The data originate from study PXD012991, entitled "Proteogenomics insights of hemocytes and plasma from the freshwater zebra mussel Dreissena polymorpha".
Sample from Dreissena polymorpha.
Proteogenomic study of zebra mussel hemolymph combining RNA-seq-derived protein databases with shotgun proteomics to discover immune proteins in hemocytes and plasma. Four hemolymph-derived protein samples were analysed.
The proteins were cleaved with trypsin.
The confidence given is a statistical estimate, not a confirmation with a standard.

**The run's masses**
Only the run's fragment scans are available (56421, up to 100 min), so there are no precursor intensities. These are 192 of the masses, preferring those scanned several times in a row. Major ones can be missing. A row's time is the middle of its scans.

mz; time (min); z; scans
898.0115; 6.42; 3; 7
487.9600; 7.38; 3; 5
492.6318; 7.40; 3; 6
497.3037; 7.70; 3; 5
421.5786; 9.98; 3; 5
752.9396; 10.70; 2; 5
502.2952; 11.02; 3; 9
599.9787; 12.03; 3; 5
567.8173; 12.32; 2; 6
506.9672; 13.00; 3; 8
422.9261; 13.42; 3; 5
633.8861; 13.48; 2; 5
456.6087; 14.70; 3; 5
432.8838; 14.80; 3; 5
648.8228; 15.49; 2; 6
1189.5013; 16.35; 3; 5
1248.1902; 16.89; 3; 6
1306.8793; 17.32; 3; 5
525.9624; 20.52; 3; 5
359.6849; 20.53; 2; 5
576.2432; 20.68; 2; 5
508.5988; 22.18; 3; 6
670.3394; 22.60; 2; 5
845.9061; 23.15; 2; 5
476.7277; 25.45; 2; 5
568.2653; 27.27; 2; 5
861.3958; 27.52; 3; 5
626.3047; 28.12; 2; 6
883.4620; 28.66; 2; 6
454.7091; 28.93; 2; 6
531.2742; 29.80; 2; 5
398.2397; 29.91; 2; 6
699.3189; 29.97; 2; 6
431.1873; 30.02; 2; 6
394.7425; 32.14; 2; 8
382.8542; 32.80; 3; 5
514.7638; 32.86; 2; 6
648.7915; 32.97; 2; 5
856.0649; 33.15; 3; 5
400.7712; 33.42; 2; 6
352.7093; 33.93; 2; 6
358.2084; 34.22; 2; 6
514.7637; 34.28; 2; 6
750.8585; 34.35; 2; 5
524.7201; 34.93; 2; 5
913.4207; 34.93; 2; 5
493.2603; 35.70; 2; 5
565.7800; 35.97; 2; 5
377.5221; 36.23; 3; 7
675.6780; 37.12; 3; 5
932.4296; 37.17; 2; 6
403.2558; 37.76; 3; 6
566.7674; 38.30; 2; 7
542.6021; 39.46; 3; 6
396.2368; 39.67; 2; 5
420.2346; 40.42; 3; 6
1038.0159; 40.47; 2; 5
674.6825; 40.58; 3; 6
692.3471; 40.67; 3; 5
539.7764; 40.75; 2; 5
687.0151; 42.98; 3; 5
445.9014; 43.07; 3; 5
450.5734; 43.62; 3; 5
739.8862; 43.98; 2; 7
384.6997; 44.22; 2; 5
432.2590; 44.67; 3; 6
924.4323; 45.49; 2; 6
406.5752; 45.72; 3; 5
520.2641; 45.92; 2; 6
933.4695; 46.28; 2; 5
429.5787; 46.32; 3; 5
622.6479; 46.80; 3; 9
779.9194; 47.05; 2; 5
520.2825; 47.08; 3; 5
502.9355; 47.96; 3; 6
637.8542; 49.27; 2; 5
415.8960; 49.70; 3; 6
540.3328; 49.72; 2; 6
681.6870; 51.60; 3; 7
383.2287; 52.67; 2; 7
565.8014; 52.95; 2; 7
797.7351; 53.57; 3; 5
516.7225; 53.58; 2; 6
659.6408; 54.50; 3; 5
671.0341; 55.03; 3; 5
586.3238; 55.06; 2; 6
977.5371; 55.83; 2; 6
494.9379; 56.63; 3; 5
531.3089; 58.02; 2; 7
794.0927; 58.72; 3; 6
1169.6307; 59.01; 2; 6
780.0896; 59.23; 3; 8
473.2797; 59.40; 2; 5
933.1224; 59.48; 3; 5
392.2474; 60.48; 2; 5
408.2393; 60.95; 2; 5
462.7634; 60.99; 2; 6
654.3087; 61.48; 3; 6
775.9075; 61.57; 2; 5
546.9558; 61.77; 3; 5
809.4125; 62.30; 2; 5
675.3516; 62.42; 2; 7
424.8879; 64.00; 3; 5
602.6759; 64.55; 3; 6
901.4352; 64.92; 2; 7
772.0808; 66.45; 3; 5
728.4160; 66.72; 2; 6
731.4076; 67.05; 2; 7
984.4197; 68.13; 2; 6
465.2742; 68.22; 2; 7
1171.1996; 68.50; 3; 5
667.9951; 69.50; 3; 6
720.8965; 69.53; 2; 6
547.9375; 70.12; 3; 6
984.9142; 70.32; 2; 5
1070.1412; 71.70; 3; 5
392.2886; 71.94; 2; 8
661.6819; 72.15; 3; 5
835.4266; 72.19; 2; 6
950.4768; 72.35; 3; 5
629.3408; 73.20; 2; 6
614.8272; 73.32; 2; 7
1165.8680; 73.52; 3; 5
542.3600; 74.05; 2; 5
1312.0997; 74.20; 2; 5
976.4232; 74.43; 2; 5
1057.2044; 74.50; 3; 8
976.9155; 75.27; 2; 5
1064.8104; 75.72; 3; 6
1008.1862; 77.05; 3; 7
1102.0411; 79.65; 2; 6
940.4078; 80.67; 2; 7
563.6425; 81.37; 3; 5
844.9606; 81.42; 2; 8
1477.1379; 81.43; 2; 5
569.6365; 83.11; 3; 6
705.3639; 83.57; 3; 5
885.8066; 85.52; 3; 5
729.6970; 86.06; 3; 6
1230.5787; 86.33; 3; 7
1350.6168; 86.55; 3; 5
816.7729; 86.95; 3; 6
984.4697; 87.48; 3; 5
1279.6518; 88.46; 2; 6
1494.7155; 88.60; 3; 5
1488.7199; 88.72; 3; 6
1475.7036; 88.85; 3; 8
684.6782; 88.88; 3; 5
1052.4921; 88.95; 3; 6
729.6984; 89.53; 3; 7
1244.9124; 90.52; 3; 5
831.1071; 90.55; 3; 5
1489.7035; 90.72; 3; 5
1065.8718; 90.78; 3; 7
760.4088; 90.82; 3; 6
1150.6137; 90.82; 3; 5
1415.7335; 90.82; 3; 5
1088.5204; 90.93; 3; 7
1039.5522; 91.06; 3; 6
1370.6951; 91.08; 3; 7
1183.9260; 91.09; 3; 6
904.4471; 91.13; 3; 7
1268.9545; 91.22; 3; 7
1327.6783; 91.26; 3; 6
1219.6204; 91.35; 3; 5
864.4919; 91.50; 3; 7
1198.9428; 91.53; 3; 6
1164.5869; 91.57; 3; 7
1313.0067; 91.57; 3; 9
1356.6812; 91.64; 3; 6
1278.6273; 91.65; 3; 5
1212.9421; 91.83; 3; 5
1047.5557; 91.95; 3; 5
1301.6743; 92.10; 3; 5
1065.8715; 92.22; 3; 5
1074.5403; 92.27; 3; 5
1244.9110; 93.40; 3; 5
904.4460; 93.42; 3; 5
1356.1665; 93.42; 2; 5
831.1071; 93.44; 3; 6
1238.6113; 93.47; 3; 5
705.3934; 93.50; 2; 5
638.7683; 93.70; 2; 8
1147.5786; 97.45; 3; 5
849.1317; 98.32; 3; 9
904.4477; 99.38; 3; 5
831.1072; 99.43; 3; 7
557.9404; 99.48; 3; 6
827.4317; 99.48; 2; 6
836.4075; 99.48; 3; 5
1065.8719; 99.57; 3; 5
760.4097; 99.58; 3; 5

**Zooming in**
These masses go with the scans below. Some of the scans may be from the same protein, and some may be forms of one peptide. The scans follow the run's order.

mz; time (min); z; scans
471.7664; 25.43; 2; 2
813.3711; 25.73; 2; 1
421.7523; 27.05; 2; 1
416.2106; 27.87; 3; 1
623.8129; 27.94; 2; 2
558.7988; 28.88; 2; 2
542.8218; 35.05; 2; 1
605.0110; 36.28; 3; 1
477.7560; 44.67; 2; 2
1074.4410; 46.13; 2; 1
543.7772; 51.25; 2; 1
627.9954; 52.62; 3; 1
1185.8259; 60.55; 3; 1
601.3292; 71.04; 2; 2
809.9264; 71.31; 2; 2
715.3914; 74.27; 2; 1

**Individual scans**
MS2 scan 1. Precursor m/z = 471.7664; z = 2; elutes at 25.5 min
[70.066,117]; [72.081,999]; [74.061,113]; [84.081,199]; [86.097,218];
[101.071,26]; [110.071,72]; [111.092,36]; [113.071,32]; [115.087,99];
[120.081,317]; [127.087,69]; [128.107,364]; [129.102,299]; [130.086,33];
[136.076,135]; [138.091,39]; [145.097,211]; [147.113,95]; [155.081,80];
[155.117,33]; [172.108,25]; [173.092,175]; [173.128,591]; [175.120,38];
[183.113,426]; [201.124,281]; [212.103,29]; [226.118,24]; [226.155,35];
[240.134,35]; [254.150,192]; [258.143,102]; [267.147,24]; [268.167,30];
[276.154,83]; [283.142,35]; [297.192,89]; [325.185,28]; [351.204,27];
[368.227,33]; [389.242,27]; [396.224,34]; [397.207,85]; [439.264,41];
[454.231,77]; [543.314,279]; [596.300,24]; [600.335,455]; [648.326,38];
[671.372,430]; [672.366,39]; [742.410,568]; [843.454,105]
Top candidate: VTAAGPGLEK (99%)
Protein: Uncharacterized protein (DPMN_118122, A0A9D4JN80)
Annotated peaks: 70.07 = immonium P, 72.08 = immonium V, 74.06 = immonium T, 84.08 = immonium K-17, 86.10 = immonium L/I, 127.09 = internal GP-28, 129.10 = y1-18, 130.09 = y1-17, 145.10 = internal TA-28, 147.11 = y1, 155.08 = internal GP, 173.09 = internal TA, 173.13 = a2, 183.11 = b2-18, 201.12 = b2, 212.10 = internal GPG, 226.12 = internal AGP, 254.15 = b3-18, 258.14 = y2-18, 268.17 = internal PGL, 276.15 = y2, 283.14 = internal AGPG, 325.19 = b4-18, 389.24 = y3, 397.21 = internal PGLE, 543.31 = y5, 600.34 = y6, 671.37 = y7, 742.41 = y8, 843.45 = y9

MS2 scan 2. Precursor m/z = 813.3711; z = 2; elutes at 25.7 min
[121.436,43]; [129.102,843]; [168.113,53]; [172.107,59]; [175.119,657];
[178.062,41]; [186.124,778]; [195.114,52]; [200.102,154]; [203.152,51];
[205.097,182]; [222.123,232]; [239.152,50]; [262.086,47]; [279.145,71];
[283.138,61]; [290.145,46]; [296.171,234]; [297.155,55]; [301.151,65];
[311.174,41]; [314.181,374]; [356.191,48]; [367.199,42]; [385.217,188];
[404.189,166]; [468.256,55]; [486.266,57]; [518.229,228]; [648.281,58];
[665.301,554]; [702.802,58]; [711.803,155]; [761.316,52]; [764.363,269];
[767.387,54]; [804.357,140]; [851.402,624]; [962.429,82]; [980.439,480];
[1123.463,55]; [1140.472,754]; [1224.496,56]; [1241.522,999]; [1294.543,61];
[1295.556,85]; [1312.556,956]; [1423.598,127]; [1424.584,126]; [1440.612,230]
Top candidate: GKQATC[Carbamidomethyl]ESVFNNDR (99%)
Protein: Uncharacterized protein (DPMN_118122, A0A9D4JN80)
Annotated peaks: 168.11 = b2-18, 172.11 = internal QA-28, 175.12 = y1, 186.12 = b2, 200.10 = internal QA, 262.09 = internal TC[Carbamidomethyl], 283.14 = internal QAT-18, 290.15 = y2, 296.17 = b3-18, 297.16 = b3-17, 301.15 = internal QAT, 314.18 = b3, 385.22 = b4, 404.19 = y3, 468.26 = b5-18, 486.27 = b5, 518.23 = y4, 648.28 = y5-17, 665.30 = y5, 711.80 = y12-18^2+, 764.36 = y6, 804.36 = parent-18^2+, 851.40 = y7, 962.43 = y8-18, 980.44 = y8, 1140.47 = y9, 1224.50 = y10-17, 1241.52 = y10, 1294.54 = y11-18, 1295.56 = y11-18 13C, 1312.56 = y11, 1423.60 = y12-17, 1440.61 = y12

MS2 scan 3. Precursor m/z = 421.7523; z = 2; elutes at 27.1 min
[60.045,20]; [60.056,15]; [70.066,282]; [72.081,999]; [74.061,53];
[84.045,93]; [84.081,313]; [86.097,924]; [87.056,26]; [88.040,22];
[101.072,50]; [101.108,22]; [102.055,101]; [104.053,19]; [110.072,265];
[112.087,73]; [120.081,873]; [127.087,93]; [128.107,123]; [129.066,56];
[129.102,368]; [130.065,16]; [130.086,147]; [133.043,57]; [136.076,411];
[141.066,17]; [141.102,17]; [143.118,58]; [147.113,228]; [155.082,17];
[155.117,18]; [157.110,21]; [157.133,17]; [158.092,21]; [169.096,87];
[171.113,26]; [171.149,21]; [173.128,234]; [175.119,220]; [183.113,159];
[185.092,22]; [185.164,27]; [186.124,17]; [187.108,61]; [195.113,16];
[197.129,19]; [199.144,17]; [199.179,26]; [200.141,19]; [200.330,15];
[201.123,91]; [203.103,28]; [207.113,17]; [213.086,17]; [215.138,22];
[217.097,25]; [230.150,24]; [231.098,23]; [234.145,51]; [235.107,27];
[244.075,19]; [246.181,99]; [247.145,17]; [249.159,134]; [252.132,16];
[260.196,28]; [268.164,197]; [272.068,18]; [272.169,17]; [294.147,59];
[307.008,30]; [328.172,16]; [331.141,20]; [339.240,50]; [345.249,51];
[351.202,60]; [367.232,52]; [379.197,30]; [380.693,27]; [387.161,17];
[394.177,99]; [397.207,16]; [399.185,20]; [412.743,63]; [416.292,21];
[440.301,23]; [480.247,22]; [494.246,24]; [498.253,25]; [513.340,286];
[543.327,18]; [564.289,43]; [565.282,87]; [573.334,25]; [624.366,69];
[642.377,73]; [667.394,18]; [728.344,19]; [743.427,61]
Top candidate: VTEPAVVK (99%)
Protein: Uncharacterized protein (DPMN_125413, A0A9D4GY80)
Annotated peaks: 70.07 = immonium P, 72.08 = immonium V, 74.06 = immonium T, 84.05 = immonium E-18, 84.08 = immonium K-17, 101.11 = immonium K, 102.06 = immonium E, 129.10 = y1-18, 130.09 = y1-17, 147.11 = y1, 173.13 = a2, 183.11 = b2-18, 201.12 = b2, 246.18 = y2, 268.16 = internal PAV, 345.25 = y3, 367.23 = internal PAVV, 397.21 = internal EPAV, 399.19 = internal TEPA, 412.74 = parent-18^2+, 480.25 = b5-18, 498.25 = b5, 513.34 = y5, 624.37 = y6-18, 642.38 = y6, 743.43 = y7

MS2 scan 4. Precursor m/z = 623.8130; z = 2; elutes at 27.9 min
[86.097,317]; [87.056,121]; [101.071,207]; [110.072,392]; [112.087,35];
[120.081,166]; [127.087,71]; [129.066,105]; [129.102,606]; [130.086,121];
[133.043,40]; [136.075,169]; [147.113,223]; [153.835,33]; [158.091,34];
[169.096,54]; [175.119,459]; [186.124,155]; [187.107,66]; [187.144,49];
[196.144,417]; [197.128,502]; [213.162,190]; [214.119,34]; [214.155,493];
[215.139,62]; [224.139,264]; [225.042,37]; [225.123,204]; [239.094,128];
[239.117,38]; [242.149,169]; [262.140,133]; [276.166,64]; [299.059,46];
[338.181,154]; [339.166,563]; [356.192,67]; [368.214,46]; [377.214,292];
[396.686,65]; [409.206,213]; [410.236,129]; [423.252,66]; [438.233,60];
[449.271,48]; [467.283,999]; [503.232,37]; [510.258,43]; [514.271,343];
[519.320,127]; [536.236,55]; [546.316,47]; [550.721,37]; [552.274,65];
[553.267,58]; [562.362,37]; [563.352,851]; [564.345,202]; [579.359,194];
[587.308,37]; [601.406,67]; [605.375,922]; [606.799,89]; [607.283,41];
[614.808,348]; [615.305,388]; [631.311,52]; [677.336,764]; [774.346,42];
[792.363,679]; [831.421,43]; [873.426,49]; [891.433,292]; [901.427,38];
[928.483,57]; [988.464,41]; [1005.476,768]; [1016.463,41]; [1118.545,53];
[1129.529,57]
Top candidate: QLNVDYHTTR (99%)
Protein: Integral membrane protein 2 (DPMN_134260, A0A9D4FZT3)
Annotated peaks: 86.10 = immonium L/I, 87.06 = immonium N, 101.07 = a1, 110.07 = immonium H, 112.09 = immonium R-17, 136.08 = immonium Y, 158.09 = y1-17, 175.12 = y1, 186.12 = internal NV-28, 214.12 = internal NV, 214.16 = a2, 224.14 = b2-18, 225.12 = b2-17, 242.15 = b2, 276.17 = y2, 338.18 = b3-18, 339.17 = y5^2+, 356.19 = b3, 377.21 = y3, 396.69 = y6^2+, 438.23 = b4-17, 503.23 = y8^2+, 514.27 = y4, 552.27 = b5-18, 553.27 = b5-17, 614.81 = parent-18^2+, 615.31 = parent-17^2+, 677.34 = y5, 774.35 = y6-18, 792.36 = y6, 873.43 = y7-18, 891.43 = y7, 1005.48 = y8, 1118.55 = y9

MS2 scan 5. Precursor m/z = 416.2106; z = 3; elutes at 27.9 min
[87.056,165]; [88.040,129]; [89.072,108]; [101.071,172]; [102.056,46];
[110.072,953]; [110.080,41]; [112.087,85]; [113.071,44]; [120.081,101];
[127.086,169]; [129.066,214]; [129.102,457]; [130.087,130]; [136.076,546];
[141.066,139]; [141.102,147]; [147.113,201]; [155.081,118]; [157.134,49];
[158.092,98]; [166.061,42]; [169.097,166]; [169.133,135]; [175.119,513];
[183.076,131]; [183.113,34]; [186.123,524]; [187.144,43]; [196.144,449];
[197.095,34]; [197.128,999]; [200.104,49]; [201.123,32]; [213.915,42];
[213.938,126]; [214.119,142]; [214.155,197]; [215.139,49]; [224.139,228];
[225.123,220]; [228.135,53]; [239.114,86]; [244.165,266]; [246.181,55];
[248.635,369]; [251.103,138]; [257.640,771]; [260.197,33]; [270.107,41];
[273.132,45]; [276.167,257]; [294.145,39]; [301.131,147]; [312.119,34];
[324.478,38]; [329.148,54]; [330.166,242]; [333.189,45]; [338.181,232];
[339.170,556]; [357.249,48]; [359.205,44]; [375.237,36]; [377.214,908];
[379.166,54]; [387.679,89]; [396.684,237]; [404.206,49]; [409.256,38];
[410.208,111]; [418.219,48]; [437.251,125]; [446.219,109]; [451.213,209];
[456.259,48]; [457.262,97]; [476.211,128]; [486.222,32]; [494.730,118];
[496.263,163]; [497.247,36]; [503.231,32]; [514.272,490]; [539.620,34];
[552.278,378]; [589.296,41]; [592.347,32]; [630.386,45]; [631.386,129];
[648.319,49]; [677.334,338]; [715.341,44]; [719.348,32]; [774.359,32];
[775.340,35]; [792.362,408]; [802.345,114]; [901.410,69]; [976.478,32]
The same neutral mass as scan 4, in a different charge state and at about the same time. The peaks in common include scan 4's y1, y2, y3, y4, y5, y5^2+, y6 and y6^2+.
Top candidate: QLNVDYHTTR (99%)
Protein: Integral membrane protein 2 (DPMN_134260, A0A9D4FZT3)
Annotated peaks: 87.06 = immonium N, 88.04 = immonium D, 101.07 = a1, 110.07 = immonium H, 112.09 = immonium R-17, 136.08 = immonium Y, 158.09 = y1-17, 175.12 = y1, 186.12 = internal NV-28, 214.12 = internal NV, 214.16 = a2, 224.14 = b2-18, 225.12 = b2-17, 228.14 = internal LN, 239.11 = internal HT, 248.64 = y4-18^2+, 257.64 = y4^2+, 273.13 = internal YH-28, 276.17 = y2, 301.13 = internal YH, 329.15 = internal NVD, 330.17 = y5-18^2+, 338.18 = b3-18, 339.17 = y5^2+, 359.21 = y3-18, 377.21 = y3, 387.68 = y6-18^2+, 396.68 = y6^2+, 410.21 = parent-18^3+, 437.25 = b4-18, 446.22 = y7^2+, 494.73 = y8-17^2+, 496.26 = y4-18, 497.25 = y4-17, 514.27 = y4, 552.28 = b5-18, 677.33 = y5, 715.34 = b6-18, 774.36 = y6-18, 775.34 = y6-17, 792.36 = y6

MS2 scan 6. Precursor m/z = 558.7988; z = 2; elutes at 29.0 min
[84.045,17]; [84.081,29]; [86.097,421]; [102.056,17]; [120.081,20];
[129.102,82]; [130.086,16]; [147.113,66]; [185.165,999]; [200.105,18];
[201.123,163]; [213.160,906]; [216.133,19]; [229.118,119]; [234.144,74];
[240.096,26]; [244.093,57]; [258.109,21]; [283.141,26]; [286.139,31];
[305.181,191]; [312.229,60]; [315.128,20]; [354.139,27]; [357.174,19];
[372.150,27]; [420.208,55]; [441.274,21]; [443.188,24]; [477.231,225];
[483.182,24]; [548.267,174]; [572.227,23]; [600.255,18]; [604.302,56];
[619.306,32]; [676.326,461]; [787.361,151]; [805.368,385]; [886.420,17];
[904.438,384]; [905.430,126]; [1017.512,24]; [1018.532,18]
Top candidate: VLVEGAAGDASK (99%)
Protein: Uncharacterized protein (DPMN_118122, A0A9D4JN80)
Annotated peaks: 84.05 = immonium E-18, 84.08 = immonium K-17, 86.10 = immonium L/I, 102.06 = immonium E, 129.10 = y1-18, 130.09 = y1-17, 147.11 = y1, 185.17 = a2, 200.11 = internal GAA, 201.12 = internal VE-28, 213.16 = b2, 216.13 = y2-18, 229.12 = internal VE, 234.14 = y2, 240.10 = internal EGA-18, 244.09 = internal AGD, 258.11 = internal EGA, 286.14 = internal VEG, 305.18 = y3, 312.23 = b3, 315.13 = internal AAGD, 357.17 = internal VEGA, 420.21 = y4, 441.27 = b4, 477.23 = y5, 548.27 = y6, 619.31 = y7, 676.33 = y8, 787.36 = y9-18, 805.37 = y9, 886.42 = y10-18, 904.44 = y10, 1017.51 = y11

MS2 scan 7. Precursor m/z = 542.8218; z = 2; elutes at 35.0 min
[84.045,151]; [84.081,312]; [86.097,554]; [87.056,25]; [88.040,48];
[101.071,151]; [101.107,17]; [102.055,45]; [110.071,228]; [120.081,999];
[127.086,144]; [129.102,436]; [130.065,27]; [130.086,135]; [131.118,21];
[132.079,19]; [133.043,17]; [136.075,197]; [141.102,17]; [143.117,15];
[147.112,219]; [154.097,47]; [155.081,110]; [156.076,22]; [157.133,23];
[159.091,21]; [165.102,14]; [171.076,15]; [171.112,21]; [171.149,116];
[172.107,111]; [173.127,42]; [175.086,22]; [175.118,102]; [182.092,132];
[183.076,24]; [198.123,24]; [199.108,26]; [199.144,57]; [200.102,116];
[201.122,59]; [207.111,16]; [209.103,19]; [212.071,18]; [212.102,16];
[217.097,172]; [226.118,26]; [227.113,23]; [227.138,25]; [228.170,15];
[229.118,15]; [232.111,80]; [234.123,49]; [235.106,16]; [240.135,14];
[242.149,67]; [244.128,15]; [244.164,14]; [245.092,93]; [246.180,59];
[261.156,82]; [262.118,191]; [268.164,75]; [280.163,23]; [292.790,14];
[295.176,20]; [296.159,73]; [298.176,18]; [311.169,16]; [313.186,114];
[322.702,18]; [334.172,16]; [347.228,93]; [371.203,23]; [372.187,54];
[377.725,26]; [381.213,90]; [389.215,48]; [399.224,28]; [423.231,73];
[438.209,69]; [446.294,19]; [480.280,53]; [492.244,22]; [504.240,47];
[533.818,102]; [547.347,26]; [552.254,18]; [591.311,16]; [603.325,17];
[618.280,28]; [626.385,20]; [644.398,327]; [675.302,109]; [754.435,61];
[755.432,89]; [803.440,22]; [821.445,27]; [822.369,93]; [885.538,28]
Top candidate: QAIQPTVTVK (99%)
Protein: Uncharacterized protein (DPMN_125413, A0A9D4GY80)
Annotated peaks: 84.05 = immonium Q-17, 84.08 = immonium K-17, 86.10 = immonium L/I, 101.07 = a1, 101.11 = immonium K, 129.10 = y1-18, 130.09 = y1-17, 147.11 = y1, 172.11 = a2, 182.09 = b2-18, 183.08 = b2-17, 200.10 = b2, 228.17 = y2-18, 246.18 = y2, 280.16 = internal PTV-18, 295.18 = b3-18, 296.16 = b3-17, 298.18 = internal PTV, 313.19 = b3, 322.70 = y6^2+, 347.23 = y3, 377.73 = y7-18^2+, 399.22 = internal PTVT, 423.23 = b4-18, 446.29 = y4, 533.82 = parent-18^2+, 547.35 = y5, 626.39 = y6-18, 644.40 = y6, 755.43 = y7-17, 821.45 = b8-18, 885.54 = y8

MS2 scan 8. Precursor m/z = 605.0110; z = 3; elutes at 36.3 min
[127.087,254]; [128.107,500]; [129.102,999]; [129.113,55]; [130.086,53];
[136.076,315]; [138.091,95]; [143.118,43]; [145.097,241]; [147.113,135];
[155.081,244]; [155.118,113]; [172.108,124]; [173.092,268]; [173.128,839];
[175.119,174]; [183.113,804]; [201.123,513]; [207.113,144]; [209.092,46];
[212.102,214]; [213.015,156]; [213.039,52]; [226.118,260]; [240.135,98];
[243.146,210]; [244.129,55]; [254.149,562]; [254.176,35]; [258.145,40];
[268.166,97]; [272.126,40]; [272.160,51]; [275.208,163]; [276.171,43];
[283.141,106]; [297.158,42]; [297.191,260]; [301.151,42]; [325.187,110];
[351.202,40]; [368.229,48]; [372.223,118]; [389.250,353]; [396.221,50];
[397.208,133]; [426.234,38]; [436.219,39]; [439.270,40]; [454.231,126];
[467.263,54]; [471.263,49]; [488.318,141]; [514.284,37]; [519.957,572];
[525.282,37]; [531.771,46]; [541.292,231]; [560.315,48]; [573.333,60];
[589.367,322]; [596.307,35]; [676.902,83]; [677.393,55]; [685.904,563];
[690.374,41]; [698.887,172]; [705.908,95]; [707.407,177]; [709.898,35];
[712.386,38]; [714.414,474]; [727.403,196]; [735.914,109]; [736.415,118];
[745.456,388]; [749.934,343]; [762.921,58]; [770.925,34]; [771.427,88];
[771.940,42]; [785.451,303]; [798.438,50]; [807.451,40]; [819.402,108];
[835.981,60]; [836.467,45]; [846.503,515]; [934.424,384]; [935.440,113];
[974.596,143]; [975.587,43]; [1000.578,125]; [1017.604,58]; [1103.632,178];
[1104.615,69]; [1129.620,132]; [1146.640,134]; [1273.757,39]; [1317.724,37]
Top candidate: none found

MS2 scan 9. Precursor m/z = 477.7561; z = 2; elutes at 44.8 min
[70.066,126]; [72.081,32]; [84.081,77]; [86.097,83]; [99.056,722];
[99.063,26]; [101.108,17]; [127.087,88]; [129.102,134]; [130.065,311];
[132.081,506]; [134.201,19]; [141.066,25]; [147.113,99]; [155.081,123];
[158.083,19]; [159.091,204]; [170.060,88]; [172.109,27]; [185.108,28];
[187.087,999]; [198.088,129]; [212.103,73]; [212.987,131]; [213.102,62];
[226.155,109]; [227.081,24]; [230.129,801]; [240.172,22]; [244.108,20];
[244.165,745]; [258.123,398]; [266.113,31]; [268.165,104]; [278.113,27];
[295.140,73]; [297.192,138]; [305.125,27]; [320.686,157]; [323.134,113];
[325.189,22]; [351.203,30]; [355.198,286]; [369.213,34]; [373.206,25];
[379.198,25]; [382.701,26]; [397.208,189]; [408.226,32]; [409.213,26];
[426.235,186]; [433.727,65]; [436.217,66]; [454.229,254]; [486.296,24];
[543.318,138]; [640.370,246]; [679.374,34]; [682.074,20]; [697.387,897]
Top candidate: AWGPGLEPK (99%)
Protein: Uncharacterized protein (DPMN_118122, A0A9D4JN80)
Annotated peaks: 70.07 = immonium P, 84.08 = immonium K-17, 86.10 = immonium L/I, 101.11 = immonium K, 127.09 = internal GP-28, 129.10 = y1-18, 147.11 = y1, 155.08 = internal GP, 159.09 = immonium W, 212.10 = internal GPG, 226.16 = y2-18, 230.13 = a2, 244.11 = internal WG, 244.17 = y2, 258.12 = b2, 268.17 = internal PGL, 320.69 = y6^2+, 325.19 = internal GPGL, 355.20 = y3-18, 373.21 = y3, 397.21 = internal PGLE, 433.73 = y8-17^2+, 486.30 = y4, 543.32 = y5, 640.37 = y6, 679.37 = y7-18, 697.39 = y7

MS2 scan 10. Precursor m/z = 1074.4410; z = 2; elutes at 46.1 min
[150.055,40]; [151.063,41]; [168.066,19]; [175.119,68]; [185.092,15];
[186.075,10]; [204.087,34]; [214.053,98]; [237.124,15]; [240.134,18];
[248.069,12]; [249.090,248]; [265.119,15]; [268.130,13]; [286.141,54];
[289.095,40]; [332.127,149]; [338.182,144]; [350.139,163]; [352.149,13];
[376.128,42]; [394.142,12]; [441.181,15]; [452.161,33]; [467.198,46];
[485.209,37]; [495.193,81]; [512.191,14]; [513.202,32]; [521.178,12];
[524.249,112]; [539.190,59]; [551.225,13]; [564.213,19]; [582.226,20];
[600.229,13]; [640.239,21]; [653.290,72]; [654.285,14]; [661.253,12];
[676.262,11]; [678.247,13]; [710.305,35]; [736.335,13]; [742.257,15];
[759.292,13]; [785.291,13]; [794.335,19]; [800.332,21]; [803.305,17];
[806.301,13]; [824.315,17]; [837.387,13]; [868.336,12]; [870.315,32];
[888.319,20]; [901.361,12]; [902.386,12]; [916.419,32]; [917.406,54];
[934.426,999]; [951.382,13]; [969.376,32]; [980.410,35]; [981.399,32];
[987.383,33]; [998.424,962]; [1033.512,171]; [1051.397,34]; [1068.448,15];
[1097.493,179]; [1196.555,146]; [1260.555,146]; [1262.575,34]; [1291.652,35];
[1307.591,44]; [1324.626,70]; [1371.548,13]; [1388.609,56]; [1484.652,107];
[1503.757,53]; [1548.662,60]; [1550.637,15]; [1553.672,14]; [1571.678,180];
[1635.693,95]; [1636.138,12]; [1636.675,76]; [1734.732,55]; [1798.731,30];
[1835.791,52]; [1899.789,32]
Top candidate: TM[Oxidation]TYSC[Carbamidomethyl]QYVPTM[Oxidation]EGEYR (99%)
Protein: Uncharacterized protein (DPMN_118122, A0A9D4JN80)
Annotated peaks: 175.12 = y1, 185.09 = b2-64, 237.12 = internal TY-28, 248.07 = internal SC[Carbamidomethyl], 249.09 = b2, 265.12 = internal TY, 286.14 = b3-64, 289.10 = internal C[Carbamidomethyl]Q, 332.13 = b3-18, 338.18 = y2, 350.14 = b3, 352.15 = internal TYS, 376.13 = internal SC[Carbamidomethyl]Q, 452.16 = internal C[Carbamidomethyl]QY, 485.21 = a4, 495.19 = b4-18, 513.20 = b4, 524.25 = y4, 539.19 = internal YSC[Carbamidomethyl]Q, 551.23 = internal C[Carbamidomethyl]QYV, 582.23 = b5-18, 600.23 = b5, 653.29 = y5, 661.25 = internal PTM[Oxidation]EGE, 742.26 = b6-18, 800.33 = y6, 870.32 = b7-18, 888.32 = b7, 901.36 = y7, 934.43 = y8-64, 980.41 = y8-18, 981.40 = y8-17, 987.38 = b8-64, 998.42 = y8, 1051.40 = b8, 1097.49 = y9, 1196.56 = y10-64, 1260.56 = y10, 1388.61 = y11, 1484.65 = y12-64, 1548.66 = y12, 1571.68 = y13-64, 1635.69 = y13, 1734.73 = y14-64, 1798.73 = y14, 1835.79 = y15-64, 1899.79 = y15

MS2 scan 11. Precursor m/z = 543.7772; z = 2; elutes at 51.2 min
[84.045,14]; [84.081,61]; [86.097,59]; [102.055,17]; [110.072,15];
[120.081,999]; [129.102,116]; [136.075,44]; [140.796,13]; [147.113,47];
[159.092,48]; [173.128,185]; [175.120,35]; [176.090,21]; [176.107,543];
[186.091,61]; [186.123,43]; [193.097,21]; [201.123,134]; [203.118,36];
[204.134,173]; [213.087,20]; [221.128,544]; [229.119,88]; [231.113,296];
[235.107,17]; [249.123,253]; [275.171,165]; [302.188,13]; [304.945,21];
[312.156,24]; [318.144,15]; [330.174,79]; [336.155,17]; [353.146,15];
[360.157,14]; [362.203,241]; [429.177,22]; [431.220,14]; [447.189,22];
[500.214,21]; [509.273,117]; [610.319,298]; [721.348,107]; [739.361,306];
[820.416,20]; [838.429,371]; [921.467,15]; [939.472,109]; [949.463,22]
Top candidate: FTVETFSAGK (99%)
Protein: Uncharacterized protein (DPMN_118122, A0A9D4JN80)
Annotated peaks: 84.05 = immonium E-18, 84.08 = immonium K-17, 102.06 = immonium E, 120.08 = immonium F, 129.10 = y1-18, 147.11 = y1, 173.13 = internal TV-28, 186.12 = y2-18, 201.12 = internal TV, 204.13 = y2, 221.13 = a2, 229.12 = internal VE, 231.11 = b2-18, 235.11 = internal FS, 249.12 = b2, 275.17 = y3, 318.14 = internal TFS-18, 336.16 = internal TFS, 362.20 = y4, 509.27 = y5, 610.32 = y6, 721.35 = y7-18, 739.36 = y7, 820.42 = y8-18, 838.43 = y8, 921.47 = y9-18, 939.47 = y9

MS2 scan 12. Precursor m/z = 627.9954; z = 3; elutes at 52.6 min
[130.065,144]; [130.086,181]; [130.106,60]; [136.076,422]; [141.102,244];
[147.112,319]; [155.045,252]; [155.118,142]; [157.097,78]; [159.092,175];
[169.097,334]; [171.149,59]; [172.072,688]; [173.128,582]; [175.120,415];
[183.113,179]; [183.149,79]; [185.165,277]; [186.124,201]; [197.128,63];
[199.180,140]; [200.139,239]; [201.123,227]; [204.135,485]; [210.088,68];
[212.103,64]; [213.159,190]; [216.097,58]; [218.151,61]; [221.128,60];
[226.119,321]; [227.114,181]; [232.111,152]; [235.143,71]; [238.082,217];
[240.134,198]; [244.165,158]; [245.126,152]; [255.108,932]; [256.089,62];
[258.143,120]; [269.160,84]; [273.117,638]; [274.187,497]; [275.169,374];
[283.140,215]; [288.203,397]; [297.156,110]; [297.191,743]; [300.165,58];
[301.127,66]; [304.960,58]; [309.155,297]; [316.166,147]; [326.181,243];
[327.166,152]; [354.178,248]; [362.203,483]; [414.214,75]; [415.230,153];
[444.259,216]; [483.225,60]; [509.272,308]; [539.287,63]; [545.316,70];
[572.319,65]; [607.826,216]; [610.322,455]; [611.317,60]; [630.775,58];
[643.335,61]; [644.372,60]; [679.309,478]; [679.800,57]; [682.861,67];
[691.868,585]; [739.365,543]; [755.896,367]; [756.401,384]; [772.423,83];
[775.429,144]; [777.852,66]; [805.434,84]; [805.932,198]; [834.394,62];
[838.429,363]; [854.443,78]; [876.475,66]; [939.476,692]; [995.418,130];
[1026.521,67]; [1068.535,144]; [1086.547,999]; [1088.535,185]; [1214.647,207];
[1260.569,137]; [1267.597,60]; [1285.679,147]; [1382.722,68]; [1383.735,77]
Compared with scan 11, this peptide measures about 795.42 Da heavier. Recurring here: scan 11's y2, y3, y4, y5, y6, y7, y8 and y9.
Top candidate: GNTVGAPAKFTVETFSAGK (99%)
Protein: Uncharacterized protein (DPMN_118122, A0A9D4JN80)
Annotated peaks: 130.09 = y1-17, 141.10 = internal AP-28, 147.11 = y1, 155.05 = b2-17, 157.10 = internal VG, 169.10 = internal AP, 172.07 = b2, 173.13 = internal TV-28, 183.11 = internal TV-18, 186.12 = y2-18, 200.14 = internal AK, 201.12 = internal TV, 204.14 = y2, 216.10 = internal NT, 226.12 = internal GAP, 240.13 = internal APA, 245.13 = a3, 255.11 = b3-18, 256.09 = b3-17, 258.14 = y3-17, 273.12 = b3, 275.17 = y3, 297.16 = y6-17^2+, 297.19 = internal PAK, 354.18 = b4-18, 362.20 = y4, 444.26 = internal PAKF, 483.23 = b6-17, 509.27 = y5, 572.32 = b12^2+, 607.83 = y11^2+, 610.32 = y6, 643.34 = y12^2+, 644.37 = internal PAKFTV, 682.86 = y13-18^2+, 691.87 = y13^2+, 739.37 = y7, 755.90 = y15^2+, 756.40 = y15^2+ 13C, 805.43 = y16^2+, 838.43 = y8, 939.48 = y9, 1026.52 = b11-18, 1068.54 = y10-18, 1086.55 = y10, 1214.65 = y11, 1285.68 = y12, 1382.72 = y13, 1383.74 = y13 13C

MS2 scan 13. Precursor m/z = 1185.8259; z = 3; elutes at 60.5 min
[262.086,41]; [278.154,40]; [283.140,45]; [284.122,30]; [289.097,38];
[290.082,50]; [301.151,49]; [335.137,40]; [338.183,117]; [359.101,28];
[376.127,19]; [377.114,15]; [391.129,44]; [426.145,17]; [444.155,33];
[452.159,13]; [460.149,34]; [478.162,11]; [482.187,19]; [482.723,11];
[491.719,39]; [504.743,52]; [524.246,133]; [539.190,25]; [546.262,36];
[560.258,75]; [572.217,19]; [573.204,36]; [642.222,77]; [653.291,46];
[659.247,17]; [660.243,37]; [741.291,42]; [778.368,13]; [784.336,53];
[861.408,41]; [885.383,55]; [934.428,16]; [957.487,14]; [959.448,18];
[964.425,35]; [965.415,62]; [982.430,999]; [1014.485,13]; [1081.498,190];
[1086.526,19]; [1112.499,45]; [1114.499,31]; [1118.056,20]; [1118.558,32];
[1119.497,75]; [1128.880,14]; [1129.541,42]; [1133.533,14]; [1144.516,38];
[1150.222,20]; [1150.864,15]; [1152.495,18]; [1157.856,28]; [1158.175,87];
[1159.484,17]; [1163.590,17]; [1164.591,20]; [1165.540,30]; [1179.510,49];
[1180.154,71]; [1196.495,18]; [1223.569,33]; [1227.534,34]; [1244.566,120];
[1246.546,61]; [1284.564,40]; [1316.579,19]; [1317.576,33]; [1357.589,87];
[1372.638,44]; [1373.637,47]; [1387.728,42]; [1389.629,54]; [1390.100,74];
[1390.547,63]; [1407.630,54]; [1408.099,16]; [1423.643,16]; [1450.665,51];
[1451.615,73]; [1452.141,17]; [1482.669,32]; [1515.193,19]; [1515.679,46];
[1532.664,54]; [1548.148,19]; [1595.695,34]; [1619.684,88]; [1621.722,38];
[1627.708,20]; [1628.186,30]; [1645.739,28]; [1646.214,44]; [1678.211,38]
Top candidate: QATC[Carbamidomethyl]ESVFNN[Deamidated]DRTM[Oxidation]TYSC[Carbamidomethyl]QYVPTMEGEYR at M+1 (45%) / QATC[Carbamidomethyl]ESVFN[Deamidated]NDRTM[Oxidation]TYSC[Carbamidomethyl]QYVPTMEGEYR at M+1 (45%) / another sequence or form (10%)
Protein: Uncharacterized protein (DPMN_118122, A0A9D4JN80)
Annotated peaks, assuming the first: 262.09 = internal TC[Carbamidomethyl], 283.14 = b3-18, 284.12 = b3-17, 289.10 = internal C[Carbamidomethyl]Q, 290.08 = internal C[Carbamidomethyl]E, 301.15 = b3, 338.18 = y2, 359.10 = internal C[Carbamidomethyl]ES-18, 376.13 = internal SC[Carbamidomethyl]Q, 377.11 = internal C[Carbamidomethyl]ES, 391.13 = internal TC[Carbamidomethyl]E, 444.16 = b4-17, 452.16 = internal C[Carbamidomethyl]QY, 478.16 = internal TC[Carbamidomethyl]ES, 491.72 = y8^2+, 524.25 = y4, 539.19 = internal YSC[Carbamidomethyl]Q, 572.22 = b5-18, 573.20 = b5-17, 653.29 = y5, 659.25 = b6-18, 784.34 = y6, 885.38 = y7, 964.43 = y8-18, 965.42 = y8-17, 982.43 = y8, 1081.50 = y9, 1179.51 = parent-18^3+, 1227.53 = y10-17, 1244.57 = y10, 1372.64 = y11, 1373.64 = y11 13C, 1390.10 = y22^2+, 1451.62 = b24^2+, 1532.66 = y12, 1619.68 = y13, 1678.21 = y27^2+

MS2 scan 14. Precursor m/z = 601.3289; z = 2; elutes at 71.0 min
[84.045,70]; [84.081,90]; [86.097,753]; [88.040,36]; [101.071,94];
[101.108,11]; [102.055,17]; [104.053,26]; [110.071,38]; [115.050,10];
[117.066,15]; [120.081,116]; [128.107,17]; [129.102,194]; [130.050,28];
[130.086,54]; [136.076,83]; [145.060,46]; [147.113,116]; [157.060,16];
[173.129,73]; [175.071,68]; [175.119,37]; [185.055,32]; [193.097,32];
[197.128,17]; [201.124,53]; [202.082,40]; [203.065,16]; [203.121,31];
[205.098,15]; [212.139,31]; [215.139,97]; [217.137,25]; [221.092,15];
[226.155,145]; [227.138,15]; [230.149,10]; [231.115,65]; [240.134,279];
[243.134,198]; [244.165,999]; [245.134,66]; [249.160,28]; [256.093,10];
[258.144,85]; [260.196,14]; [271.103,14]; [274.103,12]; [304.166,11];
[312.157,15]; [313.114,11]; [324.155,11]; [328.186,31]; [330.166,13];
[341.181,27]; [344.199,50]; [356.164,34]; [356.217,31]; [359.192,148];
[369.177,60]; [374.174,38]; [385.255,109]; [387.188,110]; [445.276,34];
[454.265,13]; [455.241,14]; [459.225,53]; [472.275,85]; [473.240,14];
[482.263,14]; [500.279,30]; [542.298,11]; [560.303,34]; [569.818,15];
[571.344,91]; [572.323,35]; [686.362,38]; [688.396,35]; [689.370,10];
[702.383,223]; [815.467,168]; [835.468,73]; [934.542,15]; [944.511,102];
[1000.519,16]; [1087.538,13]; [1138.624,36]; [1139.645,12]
Top candidate: GSLEIMVLDPK (99%)
Protein: Uncharacterized protein (DPMN_118122, A0A9D4JN80)
Annotated peaks: 84.05 = immonium E-18, 84.08 = immonium K-17, 86.10 = immonium L/I, 88.04 = immonium D, 101.11 = immonium K, 102.06 = immonium E, 104.05 = immonium M, 117.07 = a2, 129.10 = y1-18, 130.09 = y1-17, 145.06 = b2, 147.11 = y1, 173.13 = internal SL-28, 201.12 = internal SL, 203.12 = internal MV-28, 215.14 = internal LE-28, 226.16 = y2-18, 227.14 = y2-17, 230.15 = a3, 231.12 = internal MV, 240.13 = b3-18, 243.13 = internal LE, 244.17 = y2, 258.14 = b3, 312.16 = internal SLE-18, 328.19 = internal VLD, 330.17 = internal SLE, 341.18 = y3-18, 344.20 = internal IMV, 356.16 = internal EIM-18, 356.22 = internal LEI, 359.19 = y3, 369.18 = b4-18, 374.17 = internal EIM, 387.19 = b4, 454.27 = y4-18, 459.23 = internal MVLD, 472.28 = y4, 473.24 = internal EIMV, 482.26 = b5-18, 571.34 = y5, 702.38 = y6, 815.47 = y7, 944.51 = y8

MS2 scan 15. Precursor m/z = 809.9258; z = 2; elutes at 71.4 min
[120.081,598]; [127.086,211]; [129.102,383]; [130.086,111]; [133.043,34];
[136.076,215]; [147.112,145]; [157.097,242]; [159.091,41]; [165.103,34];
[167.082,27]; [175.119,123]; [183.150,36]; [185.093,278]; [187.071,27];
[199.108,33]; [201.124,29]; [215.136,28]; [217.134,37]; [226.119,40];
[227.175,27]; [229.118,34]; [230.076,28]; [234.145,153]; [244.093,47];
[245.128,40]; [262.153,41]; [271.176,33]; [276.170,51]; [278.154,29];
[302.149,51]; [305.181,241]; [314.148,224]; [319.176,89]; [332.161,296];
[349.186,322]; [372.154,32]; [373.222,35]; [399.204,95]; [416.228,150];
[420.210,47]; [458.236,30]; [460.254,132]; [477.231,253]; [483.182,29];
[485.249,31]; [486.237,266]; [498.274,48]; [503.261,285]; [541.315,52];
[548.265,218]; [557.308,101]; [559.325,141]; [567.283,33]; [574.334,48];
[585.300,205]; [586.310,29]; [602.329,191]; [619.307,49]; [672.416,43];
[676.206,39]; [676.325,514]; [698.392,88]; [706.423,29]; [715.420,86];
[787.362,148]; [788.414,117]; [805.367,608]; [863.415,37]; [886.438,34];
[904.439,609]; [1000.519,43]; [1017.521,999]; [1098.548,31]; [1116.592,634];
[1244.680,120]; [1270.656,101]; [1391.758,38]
Compared with scan 6, the neutral mass is about 502.25 Da heavier. The peaks in common include scan 6's y4, y5, y6, y7, y8, y9, y10 and y11. Shifted by that mass: scan 6's b2 to 715.42 (b6 here).
Top candidate: SPFK[Carbamyl]VLVEGAAGDASK (90%)
Protein: Uncharacterized protein (DPMN_118122, A0A9D4JN80)
Annotated peaks: 120.08 = immonium F, 129.10 = y1-18, 130.09 = y1-17, 147.11 = y1, 157.10 = a2, 167.08 = b2-18, 185.09 = b2, 187.07 = internal EG, 201.12 = internal VE-28, 217.13 = internal PF-28, 229.12 = internal VE, 234.15 = y2, 244.09 = internal AGD, 245.13 = internal PF, 271.18 = internal K[Carbamyl]V, 305.18 = y3, 314.15 = b3-18, 319.18 = internal FK[Carbamyl], 332.16 = b3, 416.23 = internal PFK[Carbamyl], 420.21 = y4, 477.23 = y5, 485.25 = b4-18, 486.24 = b4-17, 503.26 = b4, 548.27 = y6, 574.33 = a5, 585.30 = b5-17, 602.33 = b5, 619.31 = y7, 676.33 = y8, 698.39 = b6-17, 715.42 = b6, 787.36 = y9-18, 805.37 = y9, 886.44 = y10-18, 904.44 = y10, 1017.52 = y11, 1116.59 = y12, 1270.66 = y13-17

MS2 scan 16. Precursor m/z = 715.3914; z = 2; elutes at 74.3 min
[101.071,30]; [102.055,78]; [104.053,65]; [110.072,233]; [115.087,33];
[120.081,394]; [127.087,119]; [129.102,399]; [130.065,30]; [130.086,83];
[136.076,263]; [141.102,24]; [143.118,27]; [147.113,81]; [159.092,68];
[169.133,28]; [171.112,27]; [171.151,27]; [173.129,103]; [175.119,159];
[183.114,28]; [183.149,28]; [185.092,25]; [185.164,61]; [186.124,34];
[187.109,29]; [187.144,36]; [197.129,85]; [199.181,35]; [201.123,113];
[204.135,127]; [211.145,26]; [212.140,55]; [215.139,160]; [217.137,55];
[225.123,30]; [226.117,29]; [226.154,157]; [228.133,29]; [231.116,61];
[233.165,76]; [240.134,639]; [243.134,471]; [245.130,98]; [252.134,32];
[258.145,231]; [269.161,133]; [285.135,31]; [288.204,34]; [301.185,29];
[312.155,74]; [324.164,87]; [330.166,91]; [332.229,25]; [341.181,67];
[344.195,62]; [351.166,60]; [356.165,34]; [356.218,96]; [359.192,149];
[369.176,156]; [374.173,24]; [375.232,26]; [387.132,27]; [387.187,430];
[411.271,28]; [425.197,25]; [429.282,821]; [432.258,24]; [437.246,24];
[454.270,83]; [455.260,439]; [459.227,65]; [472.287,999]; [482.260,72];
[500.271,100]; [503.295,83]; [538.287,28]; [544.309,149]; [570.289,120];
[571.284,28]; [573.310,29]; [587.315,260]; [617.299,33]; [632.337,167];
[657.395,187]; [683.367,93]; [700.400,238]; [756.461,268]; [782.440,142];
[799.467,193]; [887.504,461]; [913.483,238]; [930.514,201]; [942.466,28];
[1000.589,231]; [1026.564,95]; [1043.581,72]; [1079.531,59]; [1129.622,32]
Compared with scan 14, this peptide measures about 228.12 Da heavier. Shared peaks include scan 14's b3, b4 and y1. Moved by the same mass: that scan's y2 to 472.29 (y4 here), y3 to 587.32 (y5 here), y4 to 700.40 (y6 here), y5 to 799.47 (y7 here), y6 to 930.51 (y8 here).
Top candidate: GSLEIMVLDPK[Carbamyl]GK (85%) / another sequence or form (15%)
Protein: Uncharacterized protein (DPMN_118122, A0A9D4JN80)
Annotated peaks: 102.06 = immonium E, 104.05 = immonium M, 129.10 = y1-18, 130.09 = y1-17, 147.11 = y1, 173.13 = internal SL-28, 183.11 = internal SL-18, 186.12 = y2-18, 187.11 = y2-17, 201.12 = internal SL, 204.14 = y2, 215.14 = internal LE-28, 217.14 = internal IM-28, 225.12 = internal LE-18, 231.12 = internal MV, 240.13 = b3-18, 243.13 = internal LE, 245.13 = internal IM, 258.15 = b3, 269.16 = internal PK[Carbamyl], 312.16 = internal SLE-18, 330.17 = internal SLE, 356.17 = internal EIM-18, 356.22 = internal LEI, 359.19 = a4, 369.18 = b4-18, 374.17 = internal EIM, 375.23 = y3, 387.19 = b4, 455.26 = y4-17, 459.23 = internal MVLD, 472.29 = y4, 482.26 = b5-18, 500.27 = b5, 570.29 = y5-17, 587.32 = y5, 683.37 = y6-17, 700.40 = y6, 782.44 = y7-17, 799.47 = y7, 913.48 = y8-17, 930.51 = y8, 1026.56 = y9-17

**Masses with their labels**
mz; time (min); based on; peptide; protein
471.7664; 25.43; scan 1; VTAAGPGLEK; Uncharacterized protein (A0A9D4JN80)
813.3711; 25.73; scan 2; GKQATC[Carbamidomethyl]ESVFNNDR; Uncharacterized protein (A0A9D4JN80)
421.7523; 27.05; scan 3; VTEPAVVK; Uncharacterized protein (A0A9D4GY80)
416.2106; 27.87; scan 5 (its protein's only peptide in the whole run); QLNVDYHTTR; Integral membrane protein 2 (A0A9D4FZT3) (rests on one peptide)
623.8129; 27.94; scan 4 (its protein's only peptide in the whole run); QLNVDYHTTR; Integral membrane protein 2 (A0A9D4FZT3) (rests on one peptide)
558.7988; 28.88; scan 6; VLVEGAAGDASK; Uncharacterized protein (A0A9D4JN80)
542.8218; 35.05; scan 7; QAIQPTVTVK; Uncharacterized protein (A0A9D4GY80)
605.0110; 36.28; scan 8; unassigned; -
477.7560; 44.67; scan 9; AWGPGLEPK; Uncharacterized protein (A0A9D4JN80)
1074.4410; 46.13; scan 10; TM[Oxidation]TYSC[Carbamidomethyl]QYVPTM[Oxidation]EGEYR; Uncharacterized protein (A0A9D4JN80)
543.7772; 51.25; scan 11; FTVETFSAGK; Uncharacterized protein (A0A9D4JN80)
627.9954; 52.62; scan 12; GNTVGAPAKFTVETFSAGK; Uncharacterized protein (A0A9D4JN80)
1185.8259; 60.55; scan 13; QATC[Carbamidomethyl]ESVFNN[Deamidated]DRTM[Oxidation]TYSC[Carbamidomethyl]QYVPTMEGEYR at M+1 (uncertain); Uncharacterized protein (A0A9D4JN80)
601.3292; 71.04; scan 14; GSLEIMVLDPK; Uncharacterized protein (A0A9D4JN80)
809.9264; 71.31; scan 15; SPFK[Carbamyl]VLVEGAAGDASK; Uncharacterized protein (A0A9D4JN80)
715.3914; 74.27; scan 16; GSLEIMVLDPK[Carbamyl]GK; Uncharacterized protein (A0A9D4JN80)

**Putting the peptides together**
- Scans 1, 2, 6, 9, 10, 11, 12, 13, 14, 15 and 16: 11 peptides of Uncharacterized protein (DPMN_118122, A0A9D4JN80). These scans cover residues 59-128 and 141-166 of its 3838 residues.
- Scans 3 and 7: 2 peptides of Uncharacterized protein (DPMN_125413, A0A9D4GY80). These scans cover residues 812-819 and 862-871 of its 1196 residues.